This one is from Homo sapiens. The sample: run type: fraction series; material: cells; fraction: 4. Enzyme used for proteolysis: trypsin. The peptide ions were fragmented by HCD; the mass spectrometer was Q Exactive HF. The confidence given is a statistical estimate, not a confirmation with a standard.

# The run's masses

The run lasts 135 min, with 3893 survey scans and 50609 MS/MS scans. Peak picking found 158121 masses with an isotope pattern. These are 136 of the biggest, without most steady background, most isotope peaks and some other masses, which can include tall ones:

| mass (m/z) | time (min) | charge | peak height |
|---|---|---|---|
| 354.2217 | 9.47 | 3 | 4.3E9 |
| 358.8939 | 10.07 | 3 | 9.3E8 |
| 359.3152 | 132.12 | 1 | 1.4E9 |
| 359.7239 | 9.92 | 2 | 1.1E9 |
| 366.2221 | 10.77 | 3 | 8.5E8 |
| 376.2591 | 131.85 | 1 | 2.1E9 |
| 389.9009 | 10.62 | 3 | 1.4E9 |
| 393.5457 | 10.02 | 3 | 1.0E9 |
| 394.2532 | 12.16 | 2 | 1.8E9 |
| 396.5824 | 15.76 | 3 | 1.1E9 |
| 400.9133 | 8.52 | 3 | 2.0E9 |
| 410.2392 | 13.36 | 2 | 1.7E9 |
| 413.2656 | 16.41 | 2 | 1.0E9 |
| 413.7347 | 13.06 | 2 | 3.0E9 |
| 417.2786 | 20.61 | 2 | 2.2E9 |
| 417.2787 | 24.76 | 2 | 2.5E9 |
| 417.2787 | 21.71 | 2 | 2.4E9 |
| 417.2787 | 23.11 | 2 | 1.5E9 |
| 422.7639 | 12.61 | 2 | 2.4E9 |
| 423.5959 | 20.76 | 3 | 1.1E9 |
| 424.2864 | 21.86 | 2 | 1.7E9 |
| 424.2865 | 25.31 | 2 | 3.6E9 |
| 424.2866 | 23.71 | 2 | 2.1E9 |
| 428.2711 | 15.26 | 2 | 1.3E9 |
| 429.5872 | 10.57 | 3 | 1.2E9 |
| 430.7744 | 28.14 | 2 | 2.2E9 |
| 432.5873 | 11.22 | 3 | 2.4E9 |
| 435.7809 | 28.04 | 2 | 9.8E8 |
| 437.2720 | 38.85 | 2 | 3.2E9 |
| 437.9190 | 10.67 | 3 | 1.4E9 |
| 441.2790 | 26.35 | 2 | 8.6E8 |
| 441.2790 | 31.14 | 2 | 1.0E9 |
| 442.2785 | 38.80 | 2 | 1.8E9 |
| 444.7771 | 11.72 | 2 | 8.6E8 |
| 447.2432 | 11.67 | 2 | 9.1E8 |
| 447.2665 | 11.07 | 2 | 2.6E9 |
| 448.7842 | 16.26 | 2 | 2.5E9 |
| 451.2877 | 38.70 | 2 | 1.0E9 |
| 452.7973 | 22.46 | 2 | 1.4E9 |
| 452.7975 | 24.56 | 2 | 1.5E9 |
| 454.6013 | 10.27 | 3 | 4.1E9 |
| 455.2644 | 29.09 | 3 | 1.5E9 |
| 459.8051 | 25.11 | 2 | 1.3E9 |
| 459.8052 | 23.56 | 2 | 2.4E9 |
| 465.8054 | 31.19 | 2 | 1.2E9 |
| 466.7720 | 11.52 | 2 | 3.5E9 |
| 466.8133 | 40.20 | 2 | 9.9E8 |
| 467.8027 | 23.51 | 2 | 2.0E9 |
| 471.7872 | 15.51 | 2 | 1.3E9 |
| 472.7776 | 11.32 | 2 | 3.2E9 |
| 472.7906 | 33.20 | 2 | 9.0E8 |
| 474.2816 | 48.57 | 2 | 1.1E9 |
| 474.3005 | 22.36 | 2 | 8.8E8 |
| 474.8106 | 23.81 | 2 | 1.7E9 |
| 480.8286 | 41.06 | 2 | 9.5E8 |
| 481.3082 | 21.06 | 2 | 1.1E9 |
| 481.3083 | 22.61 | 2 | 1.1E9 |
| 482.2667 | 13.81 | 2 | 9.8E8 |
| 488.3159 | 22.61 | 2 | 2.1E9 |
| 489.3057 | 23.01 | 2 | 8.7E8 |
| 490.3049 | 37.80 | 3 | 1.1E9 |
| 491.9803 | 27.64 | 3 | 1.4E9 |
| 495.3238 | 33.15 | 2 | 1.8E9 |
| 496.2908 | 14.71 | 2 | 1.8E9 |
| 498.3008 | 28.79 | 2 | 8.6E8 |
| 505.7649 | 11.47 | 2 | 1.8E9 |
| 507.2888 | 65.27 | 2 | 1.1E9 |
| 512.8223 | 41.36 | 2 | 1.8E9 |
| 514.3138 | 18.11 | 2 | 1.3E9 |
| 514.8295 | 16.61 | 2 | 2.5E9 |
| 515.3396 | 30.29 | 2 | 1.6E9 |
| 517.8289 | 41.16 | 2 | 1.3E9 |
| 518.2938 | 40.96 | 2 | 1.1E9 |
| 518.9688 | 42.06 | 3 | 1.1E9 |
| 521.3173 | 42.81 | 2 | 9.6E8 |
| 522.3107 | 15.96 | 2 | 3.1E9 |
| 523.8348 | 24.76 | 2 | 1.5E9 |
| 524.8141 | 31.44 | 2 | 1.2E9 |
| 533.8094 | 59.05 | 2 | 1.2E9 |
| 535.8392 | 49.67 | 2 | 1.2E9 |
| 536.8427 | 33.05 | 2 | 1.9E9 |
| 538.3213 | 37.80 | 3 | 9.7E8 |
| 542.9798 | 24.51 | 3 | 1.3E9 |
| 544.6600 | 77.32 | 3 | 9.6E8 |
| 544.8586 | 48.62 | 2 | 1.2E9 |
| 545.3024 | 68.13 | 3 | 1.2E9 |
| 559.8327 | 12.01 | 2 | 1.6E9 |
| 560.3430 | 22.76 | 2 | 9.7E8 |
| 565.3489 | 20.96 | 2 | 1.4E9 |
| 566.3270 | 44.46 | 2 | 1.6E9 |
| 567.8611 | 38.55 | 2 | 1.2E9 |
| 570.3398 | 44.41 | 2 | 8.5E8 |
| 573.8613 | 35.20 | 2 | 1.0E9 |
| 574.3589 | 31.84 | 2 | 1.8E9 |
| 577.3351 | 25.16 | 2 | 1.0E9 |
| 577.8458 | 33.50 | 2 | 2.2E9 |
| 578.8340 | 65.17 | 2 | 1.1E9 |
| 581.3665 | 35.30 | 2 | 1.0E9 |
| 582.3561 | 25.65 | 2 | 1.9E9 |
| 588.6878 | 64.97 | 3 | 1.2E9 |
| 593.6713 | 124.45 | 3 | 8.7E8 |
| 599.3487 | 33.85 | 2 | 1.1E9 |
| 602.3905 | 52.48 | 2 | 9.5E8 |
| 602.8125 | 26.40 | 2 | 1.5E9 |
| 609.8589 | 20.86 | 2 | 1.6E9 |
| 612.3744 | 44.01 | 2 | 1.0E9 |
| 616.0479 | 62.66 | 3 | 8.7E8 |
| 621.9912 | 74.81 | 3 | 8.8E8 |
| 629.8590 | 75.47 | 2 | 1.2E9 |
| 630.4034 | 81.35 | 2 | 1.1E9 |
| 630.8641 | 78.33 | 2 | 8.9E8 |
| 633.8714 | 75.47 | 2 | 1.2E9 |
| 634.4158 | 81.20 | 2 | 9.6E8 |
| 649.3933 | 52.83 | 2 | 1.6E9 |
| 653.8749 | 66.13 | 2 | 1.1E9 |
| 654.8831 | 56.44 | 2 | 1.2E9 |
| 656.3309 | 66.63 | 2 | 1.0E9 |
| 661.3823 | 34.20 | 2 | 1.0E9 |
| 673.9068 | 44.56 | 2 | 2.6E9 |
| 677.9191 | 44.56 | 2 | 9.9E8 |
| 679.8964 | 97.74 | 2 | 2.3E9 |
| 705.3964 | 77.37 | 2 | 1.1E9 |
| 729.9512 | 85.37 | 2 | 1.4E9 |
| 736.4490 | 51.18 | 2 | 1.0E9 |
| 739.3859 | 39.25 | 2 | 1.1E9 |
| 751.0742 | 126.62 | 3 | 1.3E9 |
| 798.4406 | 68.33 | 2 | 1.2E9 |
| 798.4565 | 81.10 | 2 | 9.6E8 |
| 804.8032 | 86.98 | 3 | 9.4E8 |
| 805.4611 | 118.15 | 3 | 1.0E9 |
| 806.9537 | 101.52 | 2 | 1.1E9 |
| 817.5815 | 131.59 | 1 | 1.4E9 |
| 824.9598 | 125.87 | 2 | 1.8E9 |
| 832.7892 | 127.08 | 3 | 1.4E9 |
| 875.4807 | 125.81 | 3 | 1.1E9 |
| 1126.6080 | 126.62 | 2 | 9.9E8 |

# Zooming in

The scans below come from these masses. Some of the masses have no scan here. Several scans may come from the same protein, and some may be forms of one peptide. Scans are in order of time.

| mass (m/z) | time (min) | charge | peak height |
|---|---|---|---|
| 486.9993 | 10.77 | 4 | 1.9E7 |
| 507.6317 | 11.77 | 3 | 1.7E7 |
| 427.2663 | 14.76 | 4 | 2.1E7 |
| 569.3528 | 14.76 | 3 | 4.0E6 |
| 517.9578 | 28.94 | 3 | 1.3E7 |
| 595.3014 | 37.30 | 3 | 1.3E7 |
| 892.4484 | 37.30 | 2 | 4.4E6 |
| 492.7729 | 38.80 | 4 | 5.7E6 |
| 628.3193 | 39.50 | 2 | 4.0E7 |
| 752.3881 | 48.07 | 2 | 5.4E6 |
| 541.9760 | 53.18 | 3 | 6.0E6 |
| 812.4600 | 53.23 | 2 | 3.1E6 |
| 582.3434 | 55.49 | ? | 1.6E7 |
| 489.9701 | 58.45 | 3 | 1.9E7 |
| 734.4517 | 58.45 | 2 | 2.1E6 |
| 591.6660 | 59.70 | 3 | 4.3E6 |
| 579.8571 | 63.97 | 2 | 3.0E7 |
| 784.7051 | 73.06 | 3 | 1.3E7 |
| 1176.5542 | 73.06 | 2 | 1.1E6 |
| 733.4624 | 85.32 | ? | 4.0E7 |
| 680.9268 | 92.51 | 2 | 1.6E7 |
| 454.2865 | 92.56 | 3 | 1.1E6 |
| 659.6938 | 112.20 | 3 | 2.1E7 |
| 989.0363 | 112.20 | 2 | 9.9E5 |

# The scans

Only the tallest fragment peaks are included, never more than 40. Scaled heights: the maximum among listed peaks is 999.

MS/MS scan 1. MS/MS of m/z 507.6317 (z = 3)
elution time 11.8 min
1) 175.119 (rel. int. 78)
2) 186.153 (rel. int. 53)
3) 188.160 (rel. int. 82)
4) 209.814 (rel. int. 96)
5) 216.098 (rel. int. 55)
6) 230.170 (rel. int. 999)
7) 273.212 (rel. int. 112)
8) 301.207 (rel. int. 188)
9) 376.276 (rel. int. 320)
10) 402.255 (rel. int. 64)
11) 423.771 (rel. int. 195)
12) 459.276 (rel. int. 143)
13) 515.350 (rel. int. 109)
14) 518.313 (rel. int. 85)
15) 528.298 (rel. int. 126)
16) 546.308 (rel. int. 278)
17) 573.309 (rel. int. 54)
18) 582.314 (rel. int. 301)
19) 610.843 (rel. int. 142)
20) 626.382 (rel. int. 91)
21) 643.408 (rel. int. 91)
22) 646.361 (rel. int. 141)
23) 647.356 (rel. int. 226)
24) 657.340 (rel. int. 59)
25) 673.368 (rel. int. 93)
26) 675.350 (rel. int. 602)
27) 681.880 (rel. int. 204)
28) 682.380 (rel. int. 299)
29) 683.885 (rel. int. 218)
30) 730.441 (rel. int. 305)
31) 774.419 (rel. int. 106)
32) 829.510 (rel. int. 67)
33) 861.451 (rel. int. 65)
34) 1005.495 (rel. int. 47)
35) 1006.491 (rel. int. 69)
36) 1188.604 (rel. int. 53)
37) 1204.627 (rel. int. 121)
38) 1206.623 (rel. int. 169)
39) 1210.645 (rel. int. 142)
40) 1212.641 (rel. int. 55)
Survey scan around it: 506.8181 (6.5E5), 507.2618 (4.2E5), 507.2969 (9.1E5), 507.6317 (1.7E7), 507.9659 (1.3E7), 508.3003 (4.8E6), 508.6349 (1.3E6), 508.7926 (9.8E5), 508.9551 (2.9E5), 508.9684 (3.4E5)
Labelled peaks: 216.098 (SQ internal), 230.170 (cleaved tag), 273.212 (a1), 301.207 (b1), 376.276 (y1), 402.255 (b2), 423.771 (y5²⁺), 459.276 (b3), 515.350 (y2-NH3), 518.313 (a4), 528.298 (b4-H2O), 546.308 (b4), 573.309 (b9²⁺), 610.843 (y9²⁺), 643.408 (y3-NH3), 647.356 (a5), 657.340 (b5-H2O), 675.350 (b5), 730.441 (y4-NH3), 774.419 (b6), 829.510 (y5-NH3), 861.451 (b7)
Proposed sequence: [TMT6plex]-ATGSEVSQRK[TMT6plex]
Confidence: 99%
Source protein: Desmoplakin (DSP, P15924)

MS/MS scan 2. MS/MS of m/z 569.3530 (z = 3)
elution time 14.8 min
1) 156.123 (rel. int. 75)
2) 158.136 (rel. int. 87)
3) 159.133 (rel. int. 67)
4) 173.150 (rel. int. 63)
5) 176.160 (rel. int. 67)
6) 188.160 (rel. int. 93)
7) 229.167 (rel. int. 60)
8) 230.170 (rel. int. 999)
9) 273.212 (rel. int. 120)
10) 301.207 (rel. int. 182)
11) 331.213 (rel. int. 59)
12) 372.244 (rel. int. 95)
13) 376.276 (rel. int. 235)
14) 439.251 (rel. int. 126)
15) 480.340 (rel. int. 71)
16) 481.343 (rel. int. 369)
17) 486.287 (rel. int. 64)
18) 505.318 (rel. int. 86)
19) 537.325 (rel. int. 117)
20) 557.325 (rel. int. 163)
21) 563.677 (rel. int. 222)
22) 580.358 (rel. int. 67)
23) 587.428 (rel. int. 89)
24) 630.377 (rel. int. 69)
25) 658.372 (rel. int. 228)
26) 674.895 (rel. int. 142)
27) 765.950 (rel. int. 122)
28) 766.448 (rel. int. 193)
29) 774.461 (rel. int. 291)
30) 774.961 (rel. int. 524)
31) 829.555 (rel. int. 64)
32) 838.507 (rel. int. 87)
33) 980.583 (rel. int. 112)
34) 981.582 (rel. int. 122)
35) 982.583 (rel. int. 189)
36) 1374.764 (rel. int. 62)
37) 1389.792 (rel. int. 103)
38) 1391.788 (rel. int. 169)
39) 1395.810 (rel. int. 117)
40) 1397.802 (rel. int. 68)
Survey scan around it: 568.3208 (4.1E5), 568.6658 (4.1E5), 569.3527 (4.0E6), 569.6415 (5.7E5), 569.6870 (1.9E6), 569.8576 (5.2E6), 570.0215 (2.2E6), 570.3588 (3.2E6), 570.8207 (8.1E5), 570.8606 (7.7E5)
Labelled peaks: 230.170 (cleaved tag), 331.213 (y3²⁺), 376.276 (y1), 439.251 (y5²⁺), 505.318 (y2), 563.677 (p-NH3³⁺), 587.428 (b1), 829.555 (b3)
Proposed sequence: [TMT6plex]-K[TMT6plex]IESEREK[TMT6plex]
Confidence: 90%
Source protein: Desmoplakin (DSP, P15924)

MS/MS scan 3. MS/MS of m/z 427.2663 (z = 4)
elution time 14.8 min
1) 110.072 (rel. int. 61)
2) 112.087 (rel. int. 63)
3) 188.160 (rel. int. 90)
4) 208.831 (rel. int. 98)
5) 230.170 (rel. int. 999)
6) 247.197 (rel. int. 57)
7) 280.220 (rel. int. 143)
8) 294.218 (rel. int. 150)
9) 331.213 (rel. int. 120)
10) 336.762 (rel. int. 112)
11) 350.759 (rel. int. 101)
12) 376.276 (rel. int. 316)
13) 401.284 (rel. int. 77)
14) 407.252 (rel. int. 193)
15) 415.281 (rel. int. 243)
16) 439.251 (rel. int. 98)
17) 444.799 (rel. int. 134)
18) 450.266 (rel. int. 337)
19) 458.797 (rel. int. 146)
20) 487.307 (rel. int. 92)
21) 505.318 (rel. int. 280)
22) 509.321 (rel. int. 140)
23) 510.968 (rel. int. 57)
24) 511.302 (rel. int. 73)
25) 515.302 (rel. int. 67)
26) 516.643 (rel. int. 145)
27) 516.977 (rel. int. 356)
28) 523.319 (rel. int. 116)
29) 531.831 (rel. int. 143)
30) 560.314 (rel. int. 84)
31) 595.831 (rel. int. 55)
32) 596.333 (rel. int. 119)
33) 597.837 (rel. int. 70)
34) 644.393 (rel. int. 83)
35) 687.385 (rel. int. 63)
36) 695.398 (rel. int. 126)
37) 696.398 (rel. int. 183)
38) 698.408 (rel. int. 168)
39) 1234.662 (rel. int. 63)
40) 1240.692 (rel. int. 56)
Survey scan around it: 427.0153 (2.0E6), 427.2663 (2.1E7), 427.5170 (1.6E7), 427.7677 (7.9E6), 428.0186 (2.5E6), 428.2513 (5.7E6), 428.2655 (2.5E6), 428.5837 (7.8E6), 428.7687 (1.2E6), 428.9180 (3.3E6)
Same neutral mass as scan 2, in a different charge state and at about the same time. The peaks in common include scan 2's y1, y2, y3²⁺ and y5²⁺.
Labelled peaks: 112.087 (immonium R-NH3), 230.170 (cleaved tag), 294.218 (b1²⁺), 331.213 (y3²⁺), 350.759 (b2²⁺), 376.276 (y1), 415.281 (b3²⁺), 439.251 (y5²⁺), 458.797 (b4²⁺), 487.307 (y2-H2O), 505.318 (y2), 523.319 (b5²⁺), 560.314 (y7²⁺), 644.393 (y3-NH3)
Proposed sequence: [TMT6plex]-K[TMT6plex]IESEREK[TMT6plex]
Confidence: 99%
Source protein: Desmoplakin (DSP, P15924)

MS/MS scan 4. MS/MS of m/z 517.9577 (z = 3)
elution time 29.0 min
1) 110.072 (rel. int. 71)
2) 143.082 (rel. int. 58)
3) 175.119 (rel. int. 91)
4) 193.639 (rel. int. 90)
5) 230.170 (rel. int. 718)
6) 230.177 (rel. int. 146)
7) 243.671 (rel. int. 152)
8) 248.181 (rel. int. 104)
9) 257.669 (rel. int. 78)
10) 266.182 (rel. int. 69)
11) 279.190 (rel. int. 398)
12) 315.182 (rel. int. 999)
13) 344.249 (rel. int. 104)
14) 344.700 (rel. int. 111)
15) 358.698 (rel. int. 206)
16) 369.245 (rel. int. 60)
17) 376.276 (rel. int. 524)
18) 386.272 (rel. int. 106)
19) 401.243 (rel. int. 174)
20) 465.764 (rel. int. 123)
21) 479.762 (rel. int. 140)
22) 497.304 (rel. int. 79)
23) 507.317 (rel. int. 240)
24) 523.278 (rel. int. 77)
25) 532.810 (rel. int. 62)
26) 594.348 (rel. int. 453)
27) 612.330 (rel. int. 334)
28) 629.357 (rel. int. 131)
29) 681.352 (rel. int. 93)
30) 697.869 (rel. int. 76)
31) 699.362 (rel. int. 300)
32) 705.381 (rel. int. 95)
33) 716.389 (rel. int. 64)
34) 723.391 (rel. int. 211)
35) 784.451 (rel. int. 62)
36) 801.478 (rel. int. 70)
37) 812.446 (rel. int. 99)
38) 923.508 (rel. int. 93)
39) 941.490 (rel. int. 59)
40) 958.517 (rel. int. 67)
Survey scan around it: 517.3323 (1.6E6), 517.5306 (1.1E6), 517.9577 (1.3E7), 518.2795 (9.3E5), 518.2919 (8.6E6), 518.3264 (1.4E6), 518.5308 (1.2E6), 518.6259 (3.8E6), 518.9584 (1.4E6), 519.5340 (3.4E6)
Labelled peaks: 193.639 (b1²⁺), 230.170 (cleaved tag), 257.669 (b2²⁺), 315.182 (b3²⁺), 358.698 (b4²⁺), 376.276 (y1), 386.272 (b1), 479.762 (b6²⁺), 497.304 (b2-NH3), 507.317 (y2), 523.278 (b7²⁺), 594.348 (y3), 612.330 (b3-NH3), 629.357 (b3), 699.362 (b4-NH3), 705.381 (y4-H2O), 716.389 (b4), 723.391 (y4), 812.446 (b5-NH3), 923.508 (y6), 941.490 (b6-NH3), 958.517 (b6)
Proposed sequence: [TMT6plex]-RQDSLESMK[TMT6plex]
Confidence: 99%
Source protein: Desmoplakin (DSP, P15924)

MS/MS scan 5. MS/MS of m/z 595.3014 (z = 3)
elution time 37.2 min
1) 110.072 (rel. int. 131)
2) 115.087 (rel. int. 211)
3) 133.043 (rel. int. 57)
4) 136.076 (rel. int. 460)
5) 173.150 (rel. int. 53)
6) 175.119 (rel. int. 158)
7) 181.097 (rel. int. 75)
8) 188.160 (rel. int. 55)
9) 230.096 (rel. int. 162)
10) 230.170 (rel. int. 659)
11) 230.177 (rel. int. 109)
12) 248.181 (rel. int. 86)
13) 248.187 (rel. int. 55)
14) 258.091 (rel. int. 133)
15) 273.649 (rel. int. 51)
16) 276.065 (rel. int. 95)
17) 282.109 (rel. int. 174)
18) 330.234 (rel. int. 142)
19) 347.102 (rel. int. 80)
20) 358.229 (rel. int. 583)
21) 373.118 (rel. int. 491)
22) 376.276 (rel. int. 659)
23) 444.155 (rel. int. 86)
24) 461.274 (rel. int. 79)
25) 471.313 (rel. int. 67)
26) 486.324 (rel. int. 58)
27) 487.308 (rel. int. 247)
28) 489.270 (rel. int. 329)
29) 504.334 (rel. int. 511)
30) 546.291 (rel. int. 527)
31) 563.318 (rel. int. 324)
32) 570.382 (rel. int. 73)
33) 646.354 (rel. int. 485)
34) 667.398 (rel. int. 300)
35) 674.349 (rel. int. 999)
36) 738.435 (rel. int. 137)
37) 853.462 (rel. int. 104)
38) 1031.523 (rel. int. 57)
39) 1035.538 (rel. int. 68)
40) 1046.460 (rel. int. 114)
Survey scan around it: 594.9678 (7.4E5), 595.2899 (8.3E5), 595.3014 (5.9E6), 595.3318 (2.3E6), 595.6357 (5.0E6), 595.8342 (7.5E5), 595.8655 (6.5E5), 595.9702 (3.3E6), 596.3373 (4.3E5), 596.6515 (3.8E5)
Labelled peaks: 133.043 (immonium C(cam)), 136.076 (immonium Y), 230.096 (PC[Carbamidomethyl]-CO internal), 230.170 (cleaved tag), 258.091 (PC[Carbamidomethyl] internal), 276.065 (C[Carbamidomethyl]D internal), 330.234 (a1), 347.102 (C[Carbamidomethyl]DA internal), 358.229 (b1), 373.118 (PC[Carbamidomethyl]D internal), 376.276 (y1), 444.155 (PC[Carbamidomethyl]DA internal), 461.274 (a2), 486.324 (y2-H2O), 487.308 (y2-NH3), 489.270 (b2), 504.334 (y2), 546.291 (b3), 646.354 (a4), 667.398 (y3), 674.349 (b4), 738.435 (y4), 853.462 (y5), 1046.460 (b7)
Proposed sequence: [TMT6plex]-QMGQPC[Carbamidomethyl]DAYQK[TMT6plex]
Confidence: 99%
Source protein: Desmoplakin (DSP, P15924)

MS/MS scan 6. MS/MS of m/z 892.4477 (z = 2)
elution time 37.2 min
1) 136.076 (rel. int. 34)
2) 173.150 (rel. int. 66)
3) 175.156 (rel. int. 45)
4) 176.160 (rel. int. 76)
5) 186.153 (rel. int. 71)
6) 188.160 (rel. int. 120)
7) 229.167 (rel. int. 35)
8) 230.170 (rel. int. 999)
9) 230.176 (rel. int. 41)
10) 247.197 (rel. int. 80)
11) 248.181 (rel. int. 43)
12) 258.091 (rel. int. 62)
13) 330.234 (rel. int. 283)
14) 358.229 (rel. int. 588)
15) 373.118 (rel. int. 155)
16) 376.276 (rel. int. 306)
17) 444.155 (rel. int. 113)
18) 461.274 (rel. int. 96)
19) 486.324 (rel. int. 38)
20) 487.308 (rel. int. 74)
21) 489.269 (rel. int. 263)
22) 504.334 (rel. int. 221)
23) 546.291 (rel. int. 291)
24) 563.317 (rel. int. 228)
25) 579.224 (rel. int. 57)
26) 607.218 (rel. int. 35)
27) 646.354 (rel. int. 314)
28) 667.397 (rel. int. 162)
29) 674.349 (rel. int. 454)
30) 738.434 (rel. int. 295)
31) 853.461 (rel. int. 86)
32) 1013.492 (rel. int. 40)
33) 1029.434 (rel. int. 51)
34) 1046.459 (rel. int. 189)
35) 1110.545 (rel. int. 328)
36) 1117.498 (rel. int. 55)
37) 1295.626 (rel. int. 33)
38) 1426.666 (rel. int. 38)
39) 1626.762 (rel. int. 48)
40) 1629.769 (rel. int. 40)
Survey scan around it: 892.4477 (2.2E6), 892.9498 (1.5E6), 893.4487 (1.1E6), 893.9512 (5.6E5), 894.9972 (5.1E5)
Same neutral mass as scan 5, at another charge and at about the same time. Shared peaks include that scan's b3, b4, b7, y1, y2, y3, y4 and y5.
Labelled peaks: 136.076 (immonium Y), 230.170 (cleaved tag), 258.091 (PC[Carbamidomethyl] internal), 330.234 (a1), 358.229 (b1), 373.118 (PC[Carbamidomethyl]D internal), 376.276 (y1), 444.155 (PC[Carbamidomethyl]DA internal), 461.274 (a2), 486.324 (y2-H2O), 487.308 (y2-NH3), 489.269 (b2), 504.334 (y2), 546.291 (b3), 607.218 (PC[Carbamidomethyl]DAY internal), 646.354 (a4), 667.397 (y3), 674.349 (b4), 738.434 (y4), 853.461 (y5), 1013.492 (y6), 1029.434 (b7-NH3), 1046.459 (b7), 1110.545 (y7), 1117.498 (b8), 1295.626 (y9), 1426.666 (y10)
Proposed sequence: [TMT6plex]-QMGQPC[Carbamidomethyl]DAYQK[TMT6plex]
Confidence: 99%
Source protein: Desmoplakin (DSP, P15924)

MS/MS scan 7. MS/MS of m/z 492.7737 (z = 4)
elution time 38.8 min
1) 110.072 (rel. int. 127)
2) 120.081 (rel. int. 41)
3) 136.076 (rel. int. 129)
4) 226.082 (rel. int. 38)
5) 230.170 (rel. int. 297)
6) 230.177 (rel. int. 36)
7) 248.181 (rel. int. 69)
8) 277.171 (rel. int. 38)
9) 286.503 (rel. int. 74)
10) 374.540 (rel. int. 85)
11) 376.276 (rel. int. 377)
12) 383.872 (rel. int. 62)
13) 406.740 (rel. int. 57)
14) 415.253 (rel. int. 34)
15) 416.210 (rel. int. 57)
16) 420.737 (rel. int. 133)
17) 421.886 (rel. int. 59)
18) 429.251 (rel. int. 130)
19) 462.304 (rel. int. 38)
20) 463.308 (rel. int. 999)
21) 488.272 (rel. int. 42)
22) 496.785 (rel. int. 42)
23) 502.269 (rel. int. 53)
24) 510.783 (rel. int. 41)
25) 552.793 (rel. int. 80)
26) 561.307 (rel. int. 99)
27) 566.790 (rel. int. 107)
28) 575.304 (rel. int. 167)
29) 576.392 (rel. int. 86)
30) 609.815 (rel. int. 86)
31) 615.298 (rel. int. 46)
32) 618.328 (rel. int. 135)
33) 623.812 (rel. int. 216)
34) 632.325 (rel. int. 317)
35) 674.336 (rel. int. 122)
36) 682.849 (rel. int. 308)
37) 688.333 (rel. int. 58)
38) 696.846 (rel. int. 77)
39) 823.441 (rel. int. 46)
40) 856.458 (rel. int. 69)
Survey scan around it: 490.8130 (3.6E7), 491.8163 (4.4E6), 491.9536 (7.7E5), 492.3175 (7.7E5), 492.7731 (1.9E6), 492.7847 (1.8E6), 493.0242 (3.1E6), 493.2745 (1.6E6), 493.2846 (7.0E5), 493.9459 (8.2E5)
Labelled peaks: 136.076 (immonium Y), 230.170 (cleaved tag), 286.503 (b4³⁺), 376.276 (y1), 383.872 (b6³⁺), 420.737 (b4-NH3²⁺), 421.886 (b7³⁺), 429.251 (b4²⁺), 463.308 (y2), 488.272 (p-H2O⁴⁺), 502.269 (b5-NH3²⁺), 510.783 (b5²⁺), 566.790 (b6-NH3²⁺), 575.304 (b6²⁺), 576.392 (y3), 623.812 (b7-NH3²⁺), 632.325 (b7²⁺), 688.333 (b8-NH3²⁺), 696.846 (b8²⁺)
Proposed sequence: [TMT6plex]-RRWEYENELSK[TMT6plex]
Confidence: 99%
Source protein: Desmoplakin (DSP, P15924)

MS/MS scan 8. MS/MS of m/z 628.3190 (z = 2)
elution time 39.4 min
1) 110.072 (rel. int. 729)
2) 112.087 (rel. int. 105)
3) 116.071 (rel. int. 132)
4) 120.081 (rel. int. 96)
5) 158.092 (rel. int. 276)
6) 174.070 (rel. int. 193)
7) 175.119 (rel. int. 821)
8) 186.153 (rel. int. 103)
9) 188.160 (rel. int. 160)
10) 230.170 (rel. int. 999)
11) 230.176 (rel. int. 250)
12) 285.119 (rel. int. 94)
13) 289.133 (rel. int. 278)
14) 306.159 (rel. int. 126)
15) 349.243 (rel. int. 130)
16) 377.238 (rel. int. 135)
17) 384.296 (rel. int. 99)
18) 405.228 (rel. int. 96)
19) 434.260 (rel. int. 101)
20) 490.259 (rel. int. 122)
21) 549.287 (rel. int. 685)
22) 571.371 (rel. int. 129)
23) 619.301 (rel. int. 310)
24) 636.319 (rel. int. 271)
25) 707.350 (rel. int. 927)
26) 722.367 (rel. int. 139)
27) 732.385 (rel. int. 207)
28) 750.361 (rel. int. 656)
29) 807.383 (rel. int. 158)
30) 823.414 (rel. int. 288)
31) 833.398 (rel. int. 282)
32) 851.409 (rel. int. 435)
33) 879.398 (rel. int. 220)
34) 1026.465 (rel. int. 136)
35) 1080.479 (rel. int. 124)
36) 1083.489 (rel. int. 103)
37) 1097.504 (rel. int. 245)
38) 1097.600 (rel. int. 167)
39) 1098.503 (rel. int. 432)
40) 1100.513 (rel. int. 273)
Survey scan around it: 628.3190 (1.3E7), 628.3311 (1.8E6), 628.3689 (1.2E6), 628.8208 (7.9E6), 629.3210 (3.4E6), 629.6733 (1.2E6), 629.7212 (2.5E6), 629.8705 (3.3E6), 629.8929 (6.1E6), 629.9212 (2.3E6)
Labelled peaks: 112.087 (immonium R-NH3), 120.081 (immonium F), 158.092 (y1-NH3), 175.119 (y1), 230.170 (cleaved tag), 289.133 (y2-NH3), 306.159 (y2), 349.243 (a1), 377.238 (b1), 405.228 (y3), 434.260 (b2), 549.287 (b3), 636.319 (b4), 707.350 (y6), 722.367 (a5), 750.361 (b5), 823.414 (a6), 833.398 (b6-H2O), 851.409 (b6), 879.398 (y8)
Proposed sequence: [TMT6plex]-FGDSNTVMR
Confidence: 99%
Source protein: Desmoplakin (DSP, P15924)

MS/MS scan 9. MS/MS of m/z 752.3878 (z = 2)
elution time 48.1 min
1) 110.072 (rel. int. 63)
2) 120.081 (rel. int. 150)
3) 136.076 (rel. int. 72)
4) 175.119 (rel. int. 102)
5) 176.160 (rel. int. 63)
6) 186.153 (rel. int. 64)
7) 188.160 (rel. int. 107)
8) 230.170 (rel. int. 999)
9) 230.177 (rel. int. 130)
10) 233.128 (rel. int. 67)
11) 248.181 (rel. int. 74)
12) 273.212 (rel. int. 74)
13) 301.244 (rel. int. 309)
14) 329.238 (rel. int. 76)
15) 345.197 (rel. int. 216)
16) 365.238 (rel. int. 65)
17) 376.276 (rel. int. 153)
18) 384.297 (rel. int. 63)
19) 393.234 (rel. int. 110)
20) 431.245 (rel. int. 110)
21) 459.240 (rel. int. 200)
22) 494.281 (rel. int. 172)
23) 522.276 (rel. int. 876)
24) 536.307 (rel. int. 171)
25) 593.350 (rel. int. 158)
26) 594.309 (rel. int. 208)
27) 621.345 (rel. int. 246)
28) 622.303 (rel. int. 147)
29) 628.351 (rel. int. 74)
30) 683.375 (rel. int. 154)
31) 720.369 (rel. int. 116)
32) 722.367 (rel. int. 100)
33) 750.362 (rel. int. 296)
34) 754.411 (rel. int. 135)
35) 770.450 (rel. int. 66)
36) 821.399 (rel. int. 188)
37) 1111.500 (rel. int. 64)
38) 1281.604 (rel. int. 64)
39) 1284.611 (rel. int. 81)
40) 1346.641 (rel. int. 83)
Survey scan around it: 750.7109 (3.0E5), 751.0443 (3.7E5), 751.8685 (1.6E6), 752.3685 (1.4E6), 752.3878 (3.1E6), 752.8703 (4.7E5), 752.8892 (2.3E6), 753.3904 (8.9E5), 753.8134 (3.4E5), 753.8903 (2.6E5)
Labelled peaks: 120.081 (immonium F), 136.076 (immonium Y), 230.170 (cleaved tag), 345.197 (b1), 376.276 (y1), 431.245 (a2), 459.240 (b2), 536.307 (y2), 594.309 (a3), 622.303 (b3), 683.375 (y3), 722.367 (a4), 750.362 (b4), 754.411 (y4), 821.399 (b5)
Proposed sequence: [TMT6plex]-DNYQAFC[Carbamidomethyl]K[TMT6plex]
Confidence: 99%
Source protein: Desmoplakin (DSP, P15924)

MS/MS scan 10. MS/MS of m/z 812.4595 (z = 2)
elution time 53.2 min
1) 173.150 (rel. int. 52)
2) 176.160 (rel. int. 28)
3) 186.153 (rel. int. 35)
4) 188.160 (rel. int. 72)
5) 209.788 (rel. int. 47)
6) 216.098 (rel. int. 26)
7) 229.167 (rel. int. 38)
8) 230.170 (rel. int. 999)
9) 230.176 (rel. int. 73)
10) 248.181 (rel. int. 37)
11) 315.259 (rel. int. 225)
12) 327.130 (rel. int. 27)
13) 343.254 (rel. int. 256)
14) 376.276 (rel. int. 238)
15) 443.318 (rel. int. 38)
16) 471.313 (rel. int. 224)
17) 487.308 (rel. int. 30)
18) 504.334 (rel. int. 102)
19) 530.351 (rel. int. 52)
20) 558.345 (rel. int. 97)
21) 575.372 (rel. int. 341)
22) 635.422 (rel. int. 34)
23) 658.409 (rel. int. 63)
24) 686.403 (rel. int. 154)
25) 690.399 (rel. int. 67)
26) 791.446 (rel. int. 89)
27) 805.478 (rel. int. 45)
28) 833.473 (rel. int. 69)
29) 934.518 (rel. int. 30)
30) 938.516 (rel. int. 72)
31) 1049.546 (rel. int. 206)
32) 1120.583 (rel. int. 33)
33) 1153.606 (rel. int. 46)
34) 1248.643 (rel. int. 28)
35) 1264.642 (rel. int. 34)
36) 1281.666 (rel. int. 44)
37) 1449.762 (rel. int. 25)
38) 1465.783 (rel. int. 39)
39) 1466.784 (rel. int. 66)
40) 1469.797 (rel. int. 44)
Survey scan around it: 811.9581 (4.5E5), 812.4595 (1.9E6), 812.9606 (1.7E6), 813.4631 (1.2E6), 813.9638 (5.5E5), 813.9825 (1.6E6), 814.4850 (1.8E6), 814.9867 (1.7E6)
Labelled peaks: 216.098 (QS internal), 230.170 (cleaved tag), 315.259 (a1), 343.254 (b1), 376.276 (y1), 443.318 (a2), 471.313 (b2), 487.308 (y2-NH3), 504.334 (y2), 530.351 (a3), 558.345 (b3), 575.372 (y3), 658.409 (a4), 686.403 (b4), 690.399 (y4), 791.446 (y5), 805.478 (a5), 833.473 (b5), 934.518 (b6), 938.516 (y6), 1049.546 (b7), 1120.583 (b8), 1153.606 (y8), 1248.643 (b9), 1264.642 (y9-NH3), 1281.666 (y9)
Proposed sequence: [TMT6plex]-IQSQFTDAQK[TMT6plex]
Confidence: 99%
Source protein: Desmoplakin (DSP, P15924)

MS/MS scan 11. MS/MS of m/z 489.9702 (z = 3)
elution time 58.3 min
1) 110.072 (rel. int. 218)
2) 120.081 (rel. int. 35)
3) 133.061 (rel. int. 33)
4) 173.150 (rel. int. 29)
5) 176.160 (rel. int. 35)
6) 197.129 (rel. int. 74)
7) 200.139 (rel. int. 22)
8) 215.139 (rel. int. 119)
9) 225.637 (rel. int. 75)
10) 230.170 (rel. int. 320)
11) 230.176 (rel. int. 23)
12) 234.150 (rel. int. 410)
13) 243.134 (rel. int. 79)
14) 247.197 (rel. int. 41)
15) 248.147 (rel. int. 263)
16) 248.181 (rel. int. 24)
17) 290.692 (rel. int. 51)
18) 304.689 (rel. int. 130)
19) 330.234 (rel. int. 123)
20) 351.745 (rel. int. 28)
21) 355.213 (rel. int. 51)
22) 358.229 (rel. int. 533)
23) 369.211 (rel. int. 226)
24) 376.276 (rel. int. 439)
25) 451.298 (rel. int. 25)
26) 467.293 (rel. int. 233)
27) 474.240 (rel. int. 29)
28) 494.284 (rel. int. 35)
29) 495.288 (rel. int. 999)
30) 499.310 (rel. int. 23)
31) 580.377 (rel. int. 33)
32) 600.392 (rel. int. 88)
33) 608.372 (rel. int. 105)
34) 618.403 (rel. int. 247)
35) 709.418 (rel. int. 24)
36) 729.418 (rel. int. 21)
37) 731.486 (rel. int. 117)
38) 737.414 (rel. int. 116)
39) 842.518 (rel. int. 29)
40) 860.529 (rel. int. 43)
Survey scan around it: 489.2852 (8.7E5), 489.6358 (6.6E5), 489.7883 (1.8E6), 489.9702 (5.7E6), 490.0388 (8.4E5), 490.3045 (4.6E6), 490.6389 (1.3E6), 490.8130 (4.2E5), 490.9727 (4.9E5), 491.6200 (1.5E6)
Labelled peaks: 110.072 (immonium H), 215.139 (LE-CO internal), 230.170 (cleaved tag), 243.134 (LE internal), 248.147 (b2²⁺), 304.689 (b3²⁺), 330.234 (a1), 358.229 (b1), 369.211 (b4²⁺), 376.276 (y1), 467.293 (a2), 495.288 (b2), 580.377 (a3), 600.392 (y3-H2O), 608.372 (b3), 618.403 (y3), 709.418 (a4), 731.486 (y4), 737.414 (b4), 842.518 (y5-H2O), 860.529 (y5)
Proposed sequence: [TMT6plex]-QHLEIELK[TMT6plex]
Confidence: 99%
Source protein: Desmoplakin (DSP, P15924)

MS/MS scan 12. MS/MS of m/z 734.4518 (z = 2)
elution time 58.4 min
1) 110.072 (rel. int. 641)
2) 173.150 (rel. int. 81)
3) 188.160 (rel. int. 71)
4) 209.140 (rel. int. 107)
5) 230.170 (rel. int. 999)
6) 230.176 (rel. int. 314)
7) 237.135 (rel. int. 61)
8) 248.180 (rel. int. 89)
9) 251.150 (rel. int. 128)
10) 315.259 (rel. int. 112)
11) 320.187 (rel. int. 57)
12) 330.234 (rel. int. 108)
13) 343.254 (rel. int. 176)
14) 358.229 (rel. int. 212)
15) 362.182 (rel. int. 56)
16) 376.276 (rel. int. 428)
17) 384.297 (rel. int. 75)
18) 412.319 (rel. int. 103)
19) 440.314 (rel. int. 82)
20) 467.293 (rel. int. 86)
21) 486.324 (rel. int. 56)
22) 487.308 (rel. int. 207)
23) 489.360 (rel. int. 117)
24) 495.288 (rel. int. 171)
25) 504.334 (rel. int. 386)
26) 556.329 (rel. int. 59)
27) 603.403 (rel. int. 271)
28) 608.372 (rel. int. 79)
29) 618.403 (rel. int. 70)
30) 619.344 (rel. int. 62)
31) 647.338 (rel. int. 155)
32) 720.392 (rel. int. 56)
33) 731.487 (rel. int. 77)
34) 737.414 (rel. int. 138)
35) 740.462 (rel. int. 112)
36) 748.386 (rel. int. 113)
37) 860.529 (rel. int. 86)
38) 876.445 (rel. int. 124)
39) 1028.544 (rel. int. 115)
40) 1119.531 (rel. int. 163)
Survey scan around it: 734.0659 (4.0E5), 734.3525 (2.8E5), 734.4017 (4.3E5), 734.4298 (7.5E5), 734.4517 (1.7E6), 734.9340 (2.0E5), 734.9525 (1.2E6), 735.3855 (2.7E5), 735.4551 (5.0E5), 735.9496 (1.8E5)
Same neutral mass as scan 11, at another charge and at about the same time. Shared peaks include that scan's b1, b2, b3, b4, y1, y3, y4 and y5.
Labelled peaks: 110.072 (immonium H), 230.170 (cleaved tag), 330.234 (a1), 358.229 (b1), 376.276 (y1), 467.293 (a2), 487.308 (y6²⁺), 489.360 (y2), 495.288 (b2), 608.372 (b3), 618.403 (y3), 720.392 (b4-NH3), 731.487 (y4), 737.414 (b4), 860.529 (y5)
Proposed sequence: [TMT6plex]-QHLEIELK[TMT6plex]
Confidence: 99%
Source protein: Desmoplakin (DSP, P15924)
Likely interfering peptide: [TMT6plex]-IGSC[Carbamidomethyl]TQQDVELHVQK[TMT6plex] [z=3] - 504.334 (y2), 603.403 (y3), 647.338 (b4), 740.462 (y4), 748.386 (b5), 876.445 (b6), 1119.531 (b8)

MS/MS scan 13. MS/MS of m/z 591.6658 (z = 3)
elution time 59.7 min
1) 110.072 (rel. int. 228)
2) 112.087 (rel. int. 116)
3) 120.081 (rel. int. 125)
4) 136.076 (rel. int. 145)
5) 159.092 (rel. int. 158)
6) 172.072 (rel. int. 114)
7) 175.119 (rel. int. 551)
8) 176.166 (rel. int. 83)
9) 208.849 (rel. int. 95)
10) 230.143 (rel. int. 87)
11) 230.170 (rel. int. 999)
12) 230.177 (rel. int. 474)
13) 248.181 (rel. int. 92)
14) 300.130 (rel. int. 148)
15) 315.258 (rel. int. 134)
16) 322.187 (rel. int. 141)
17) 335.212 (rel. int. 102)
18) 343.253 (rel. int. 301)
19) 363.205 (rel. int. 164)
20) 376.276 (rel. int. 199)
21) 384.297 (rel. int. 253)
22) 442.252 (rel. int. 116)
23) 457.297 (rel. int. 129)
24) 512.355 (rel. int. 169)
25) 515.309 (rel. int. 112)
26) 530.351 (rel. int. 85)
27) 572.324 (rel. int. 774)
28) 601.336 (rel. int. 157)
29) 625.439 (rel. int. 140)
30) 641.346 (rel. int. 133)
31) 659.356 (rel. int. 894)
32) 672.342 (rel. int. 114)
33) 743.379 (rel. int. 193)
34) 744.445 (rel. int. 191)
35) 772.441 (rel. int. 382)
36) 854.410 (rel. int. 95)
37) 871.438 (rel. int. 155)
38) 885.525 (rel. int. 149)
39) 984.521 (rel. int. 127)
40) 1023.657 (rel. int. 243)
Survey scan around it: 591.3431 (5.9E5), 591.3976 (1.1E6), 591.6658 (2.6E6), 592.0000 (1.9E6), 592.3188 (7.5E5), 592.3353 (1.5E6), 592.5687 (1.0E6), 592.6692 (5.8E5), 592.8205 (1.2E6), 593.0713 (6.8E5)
Labelled peaks: 112.087 (immonium R-NH3), 175.119 (y1), 230.143 (y3²⁺), 230.170 (cleaved tag), 315.258 (a1), 343.253 (b1), 442.252 (y3-NH3), 457.297 (b2), 572.324 (b3), 601.336 (y10²⁺), 641.346 (b4-H2O), 659.356 (b4), 672.342 (y5-NH3), 743.379 (y6-NH3), 744.445 (a5), 772.441 (b5), 871.438 (y7-NH3), 885.525 (b6), 984.521 (y8-NH3)
Proposed sequence: [TMT6plex]-LNDSILQATEQRR
Confidence: 99%
Source protein: Desmoplakin (DSP, P15924)

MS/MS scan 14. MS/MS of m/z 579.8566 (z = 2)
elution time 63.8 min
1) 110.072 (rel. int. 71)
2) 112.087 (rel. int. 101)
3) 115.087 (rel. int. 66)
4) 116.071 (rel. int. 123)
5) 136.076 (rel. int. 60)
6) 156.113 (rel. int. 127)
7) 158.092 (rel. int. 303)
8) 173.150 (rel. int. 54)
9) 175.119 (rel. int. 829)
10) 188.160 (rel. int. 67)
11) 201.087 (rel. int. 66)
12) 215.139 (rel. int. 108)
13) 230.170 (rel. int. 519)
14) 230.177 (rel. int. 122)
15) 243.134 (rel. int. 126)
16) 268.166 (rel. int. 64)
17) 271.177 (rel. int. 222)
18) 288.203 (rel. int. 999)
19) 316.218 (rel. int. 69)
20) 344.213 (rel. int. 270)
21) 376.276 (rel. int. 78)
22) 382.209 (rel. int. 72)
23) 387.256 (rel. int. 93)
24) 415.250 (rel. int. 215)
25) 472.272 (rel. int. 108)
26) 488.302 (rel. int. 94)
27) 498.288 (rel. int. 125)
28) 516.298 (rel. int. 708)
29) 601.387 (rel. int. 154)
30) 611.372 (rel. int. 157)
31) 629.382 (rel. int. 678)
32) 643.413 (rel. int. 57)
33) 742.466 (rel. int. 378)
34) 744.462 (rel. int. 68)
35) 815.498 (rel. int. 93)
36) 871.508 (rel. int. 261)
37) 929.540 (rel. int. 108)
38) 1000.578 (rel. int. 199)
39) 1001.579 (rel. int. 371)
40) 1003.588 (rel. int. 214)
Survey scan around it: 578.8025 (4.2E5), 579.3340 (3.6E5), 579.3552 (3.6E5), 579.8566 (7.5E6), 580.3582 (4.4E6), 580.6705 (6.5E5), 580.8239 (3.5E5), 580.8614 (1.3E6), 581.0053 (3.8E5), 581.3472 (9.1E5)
Labelled peaks: 112.087 (immonium R-NH3), 158.092 (y1-NH3), 175.119 (y1), 215.139 (TI internal), 230.170 (cleaved tag), 243.134 (LE internal), 271.177 (y2-NH3), 288.203 (y2), 316.218 (a1), 344.213 (b1), 387.256 (a2), 415.250 (b2), 488.302 (a3), 498.288 (b3-H2O), 516.298 (b3), 601.387 (a4), 611.372 (b4-H2O), 629.382 (b4), 643.413 (y5), 742.466 (b5), 744.462 (y6), 815.498 (y7), 871.508 (b6)
Proposed sequence: [TMT6plex]-NATILELR
Confidence: 99%
Source protein: Desmoplakin (DSP, P15924)

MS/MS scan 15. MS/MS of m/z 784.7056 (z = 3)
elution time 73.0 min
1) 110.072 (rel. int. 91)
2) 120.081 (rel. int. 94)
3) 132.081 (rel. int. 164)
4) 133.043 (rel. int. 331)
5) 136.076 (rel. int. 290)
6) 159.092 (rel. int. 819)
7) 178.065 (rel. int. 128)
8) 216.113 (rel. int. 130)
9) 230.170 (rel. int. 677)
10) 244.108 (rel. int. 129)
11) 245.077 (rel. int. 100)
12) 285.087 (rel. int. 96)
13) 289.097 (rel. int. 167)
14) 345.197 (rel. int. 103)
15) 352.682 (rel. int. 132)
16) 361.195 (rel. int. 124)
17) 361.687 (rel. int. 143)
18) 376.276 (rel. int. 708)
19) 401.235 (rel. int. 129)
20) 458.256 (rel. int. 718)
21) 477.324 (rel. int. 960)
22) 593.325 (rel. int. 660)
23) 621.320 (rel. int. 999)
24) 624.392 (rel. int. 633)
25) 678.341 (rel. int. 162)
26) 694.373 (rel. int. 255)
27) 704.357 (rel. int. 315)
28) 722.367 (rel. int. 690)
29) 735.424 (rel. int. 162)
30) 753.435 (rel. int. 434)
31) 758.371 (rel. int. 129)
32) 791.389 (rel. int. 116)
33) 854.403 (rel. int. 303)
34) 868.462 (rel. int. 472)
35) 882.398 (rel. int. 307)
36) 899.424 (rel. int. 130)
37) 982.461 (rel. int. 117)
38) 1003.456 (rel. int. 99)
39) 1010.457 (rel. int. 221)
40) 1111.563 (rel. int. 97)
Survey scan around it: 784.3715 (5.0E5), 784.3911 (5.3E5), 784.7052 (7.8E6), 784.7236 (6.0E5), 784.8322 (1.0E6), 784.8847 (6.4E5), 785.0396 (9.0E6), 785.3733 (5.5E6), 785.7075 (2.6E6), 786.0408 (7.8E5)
Labelled peaks: 120.081 (immonium F), 133.043 (immonium C(cam)), 136.076 (immonium Y), 159.092 (immonium W), 216.113 (GW-CO internal), 230.170 (cleaved tag), 244.108 (GW internal), 245.077 (DE internal), 289.097 (C[Carbamidomethyl]Q internal), 376.276 (y1), 401.235 (b3), 458.256 (b4), 477.324 (y2), 593.325 (a5), 621.320 (b5), 624.392 (y3), 694.373 (a6), 704.357 (b6-H2O), 722.367 (b6), 735.424 (y4-H2O), 753.435 (y4), 854.403 (a7), 868.462 (y5), 882.398 (b7), 982.461 (a8), 1010.457 (b8), 1111.563 (y7)
Proposed sequence: [TMT6plex]-GGGGYTC[Carbamidomethyl]QSGSGWDEFTK[TMT6plex]
Confidence: 99%
Source protein: Desmoplakin (DSP, P15924)

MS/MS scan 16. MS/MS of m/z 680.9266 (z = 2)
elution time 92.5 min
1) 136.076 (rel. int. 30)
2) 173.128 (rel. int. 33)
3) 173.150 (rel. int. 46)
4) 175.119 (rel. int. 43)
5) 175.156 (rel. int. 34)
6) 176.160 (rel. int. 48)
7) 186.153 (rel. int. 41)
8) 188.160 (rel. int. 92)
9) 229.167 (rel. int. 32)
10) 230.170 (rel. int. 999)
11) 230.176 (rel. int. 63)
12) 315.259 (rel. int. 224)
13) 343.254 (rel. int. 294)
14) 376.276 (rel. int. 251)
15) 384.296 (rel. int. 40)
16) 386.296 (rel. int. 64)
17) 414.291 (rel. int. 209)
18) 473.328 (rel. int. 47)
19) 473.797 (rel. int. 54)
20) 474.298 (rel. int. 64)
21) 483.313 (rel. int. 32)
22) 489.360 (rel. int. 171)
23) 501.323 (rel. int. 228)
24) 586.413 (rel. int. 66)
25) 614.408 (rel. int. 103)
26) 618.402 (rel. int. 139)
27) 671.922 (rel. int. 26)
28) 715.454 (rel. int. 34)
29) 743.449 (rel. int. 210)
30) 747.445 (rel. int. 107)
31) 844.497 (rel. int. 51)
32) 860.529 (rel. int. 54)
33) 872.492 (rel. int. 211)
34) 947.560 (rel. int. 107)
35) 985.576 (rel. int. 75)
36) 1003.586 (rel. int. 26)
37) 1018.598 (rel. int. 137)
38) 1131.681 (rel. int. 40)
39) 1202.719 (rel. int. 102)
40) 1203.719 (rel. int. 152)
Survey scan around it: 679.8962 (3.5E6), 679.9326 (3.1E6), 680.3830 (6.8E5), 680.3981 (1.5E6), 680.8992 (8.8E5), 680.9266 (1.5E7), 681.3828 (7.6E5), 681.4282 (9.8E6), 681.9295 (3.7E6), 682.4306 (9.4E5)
Labelled peaks: 230.170 (cleaved tag), 315.259 (a1), 343.254 (b1), 376.276 (y1), 386.296 (a2), 414.291 (b2), 473.328 (a3), 483.313 (b3-H2O), 489.360 (y2), 501.323 (b3), 586.413 (a4), 614.408 (b4), 618.402 (y3), 671.922 (p-H2O²⁺), 715.454 (a5), 743.449 (b5), 747.445 (y4), 844.497 (a6), 860.529 (y5), 872.492 (b6), 947.560 (y6), 985.576 (b7), 1018.598 (y7)
Proposed sequence: [TMT6plex]-LASLEELK[TMT6plex]
Confidence: 99%
Source protein: Desmoplakin (DSP, P15924)

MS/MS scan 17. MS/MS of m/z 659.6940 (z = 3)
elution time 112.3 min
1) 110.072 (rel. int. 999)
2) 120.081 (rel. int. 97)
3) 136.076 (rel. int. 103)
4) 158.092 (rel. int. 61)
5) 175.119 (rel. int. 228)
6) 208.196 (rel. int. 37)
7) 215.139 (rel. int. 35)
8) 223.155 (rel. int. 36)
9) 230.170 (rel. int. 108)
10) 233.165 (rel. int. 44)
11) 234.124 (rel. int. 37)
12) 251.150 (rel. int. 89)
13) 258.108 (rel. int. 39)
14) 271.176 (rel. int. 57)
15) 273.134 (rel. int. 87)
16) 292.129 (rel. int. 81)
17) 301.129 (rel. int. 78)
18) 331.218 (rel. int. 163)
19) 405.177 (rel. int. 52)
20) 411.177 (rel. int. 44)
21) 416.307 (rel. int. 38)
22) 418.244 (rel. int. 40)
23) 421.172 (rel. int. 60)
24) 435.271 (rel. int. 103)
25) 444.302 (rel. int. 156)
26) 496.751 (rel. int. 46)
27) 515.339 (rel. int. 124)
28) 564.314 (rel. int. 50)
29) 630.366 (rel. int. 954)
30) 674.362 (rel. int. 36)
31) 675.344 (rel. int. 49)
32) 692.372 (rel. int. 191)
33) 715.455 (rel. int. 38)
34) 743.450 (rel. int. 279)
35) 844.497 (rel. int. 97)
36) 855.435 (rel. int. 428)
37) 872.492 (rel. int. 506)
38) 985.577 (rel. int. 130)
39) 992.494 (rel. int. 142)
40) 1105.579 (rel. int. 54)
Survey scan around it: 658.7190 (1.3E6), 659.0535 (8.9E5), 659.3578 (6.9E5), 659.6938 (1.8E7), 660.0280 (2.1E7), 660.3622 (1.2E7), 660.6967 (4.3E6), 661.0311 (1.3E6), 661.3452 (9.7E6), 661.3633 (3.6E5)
Labelled peaks: 110.072 (immonium H), 120.081 (immonium F), 136.076 (immonium Y), 158.092 (y1-NH3), 175.119 (y1), 223.155 (LH-CO internal), 230.170 (cleaved tag), 251.150 (LH internal), 258.108 (QE internal), 271.176 (y2-NH3), 273.134 (HY-CO internal), 292.129 (YQ internal), 301.129 (HY internal), 331.218 (b1), 405.177 (QEF internal), 416.307 (a2), 418.244 (y3-NH3), 421.172 (YQE internal), 435.271 (y3), 444.302 (b2), 496.751 (y7²⁺), 515.339 (b3), 564.314 (y4), 630.366 (b4), 674.362 (y10²⁺), 675.344 (y5-NH3), 692.372 (y5), 715.455 (a5), 743.450 (b5), 844.497 (a6), 855.435 (y6), 872.492 (b6), 985.577 (b7), 992.494 (y7), 1105.579 (y8)
Proposed sequence: [TMT6plex]-TIADLELHYQEFIR
Confidence: 99%
Source protein: Desmoplakin (DSP, P15924)

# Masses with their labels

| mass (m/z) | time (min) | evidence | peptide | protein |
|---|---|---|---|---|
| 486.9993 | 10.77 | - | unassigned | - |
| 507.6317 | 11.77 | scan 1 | [TMT6plex]-ATGSEVSQRK[TMT6plex] | DSP |
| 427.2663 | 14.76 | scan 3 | [TMT6plex]-K[TMT6plex]IESEREK[TMT6plex] | DSP |
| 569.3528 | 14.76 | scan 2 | [TMT6plex]-K[TMT6plex]IESEREK[TMT6plex] | DSP |
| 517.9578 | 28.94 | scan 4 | [TMT6plex]-RQDSLESMK[TMT6plex] | DSP |
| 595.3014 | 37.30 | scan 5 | [TMT6plex]-QMGQPC[Carbamidomethyl]DAYQK[TMT6plex] | DSP |
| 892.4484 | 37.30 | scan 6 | [TMT6plex]-QMGQPC[Carbamidomethyl]DAYQK[TMT6plex] | DSP |
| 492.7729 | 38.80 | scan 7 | [TMT6plex]-RRWEYENELSK[TMT6plex] | DSP |
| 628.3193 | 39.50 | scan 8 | [TMT6plex]-FGDSNTVMR | DSP |
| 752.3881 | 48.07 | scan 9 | [TMT6plex]-DNYQAFC[Carbamidomethyl]K[TMT6plex] | DSP |
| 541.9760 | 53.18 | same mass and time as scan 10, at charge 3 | [TMT6plex]-IQSQFTDAQK[TMT6plex] | DSP |
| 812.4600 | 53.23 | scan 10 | [TMT6plex]-IQSQFTDAQK[TMT6plex] | DSP |
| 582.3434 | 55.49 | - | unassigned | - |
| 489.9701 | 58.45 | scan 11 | [TMT6plex]-QHLEIELK[TMT6plex] | DSP |
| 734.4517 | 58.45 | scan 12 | [TMT6plex]-QHLEIELK[TMT6plex] | DSP |
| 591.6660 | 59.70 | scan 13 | [TMT6plex]-LNDSILQATEQRR | DSP |
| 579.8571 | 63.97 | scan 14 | [TMT6plex]-NATILELR | DSP |
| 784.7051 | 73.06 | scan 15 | [TMT6plex]-GGGGYTC[Carbamidomethyl]QSGSGWDEFTK[TMT6plex] | DSP |
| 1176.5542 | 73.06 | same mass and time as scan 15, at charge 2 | [TMT6plex]-GGGGYTC[Carbamidomethyl]QSGSGWDEFTK[TMT6plex] | DSP |
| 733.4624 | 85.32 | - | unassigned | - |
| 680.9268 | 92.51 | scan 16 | [TMT6plex]-LASLEELK[TMT6plex] | DSP |
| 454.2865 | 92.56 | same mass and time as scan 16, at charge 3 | [TMT6plex]-LASLEELK[TMT6plex] | DSP |
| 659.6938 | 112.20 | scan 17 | [TMT6plex]-TIADLELHYQEFIR | DSP |
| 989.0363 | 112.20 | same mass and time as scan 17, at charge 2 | [TMT6plex]-TIADLELHYQEFIR | DSP |

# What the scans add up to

- Scans 1, 2, 3, 4, 5, 6, 7, 8, 9, 10, 11, 12, 13, 14, 15, 16 and 17: 14 peptides of Desmoplakin (DSP, P15924). These scans cover residues 130-140, 168-185, 579-592, 608-617, 893-900, 908-925, 1076-1083, 1256-1268, 1289-1296, 1340-1350, 1435-1444, 1746-1753 and 1880-1887 of its 2871 residues.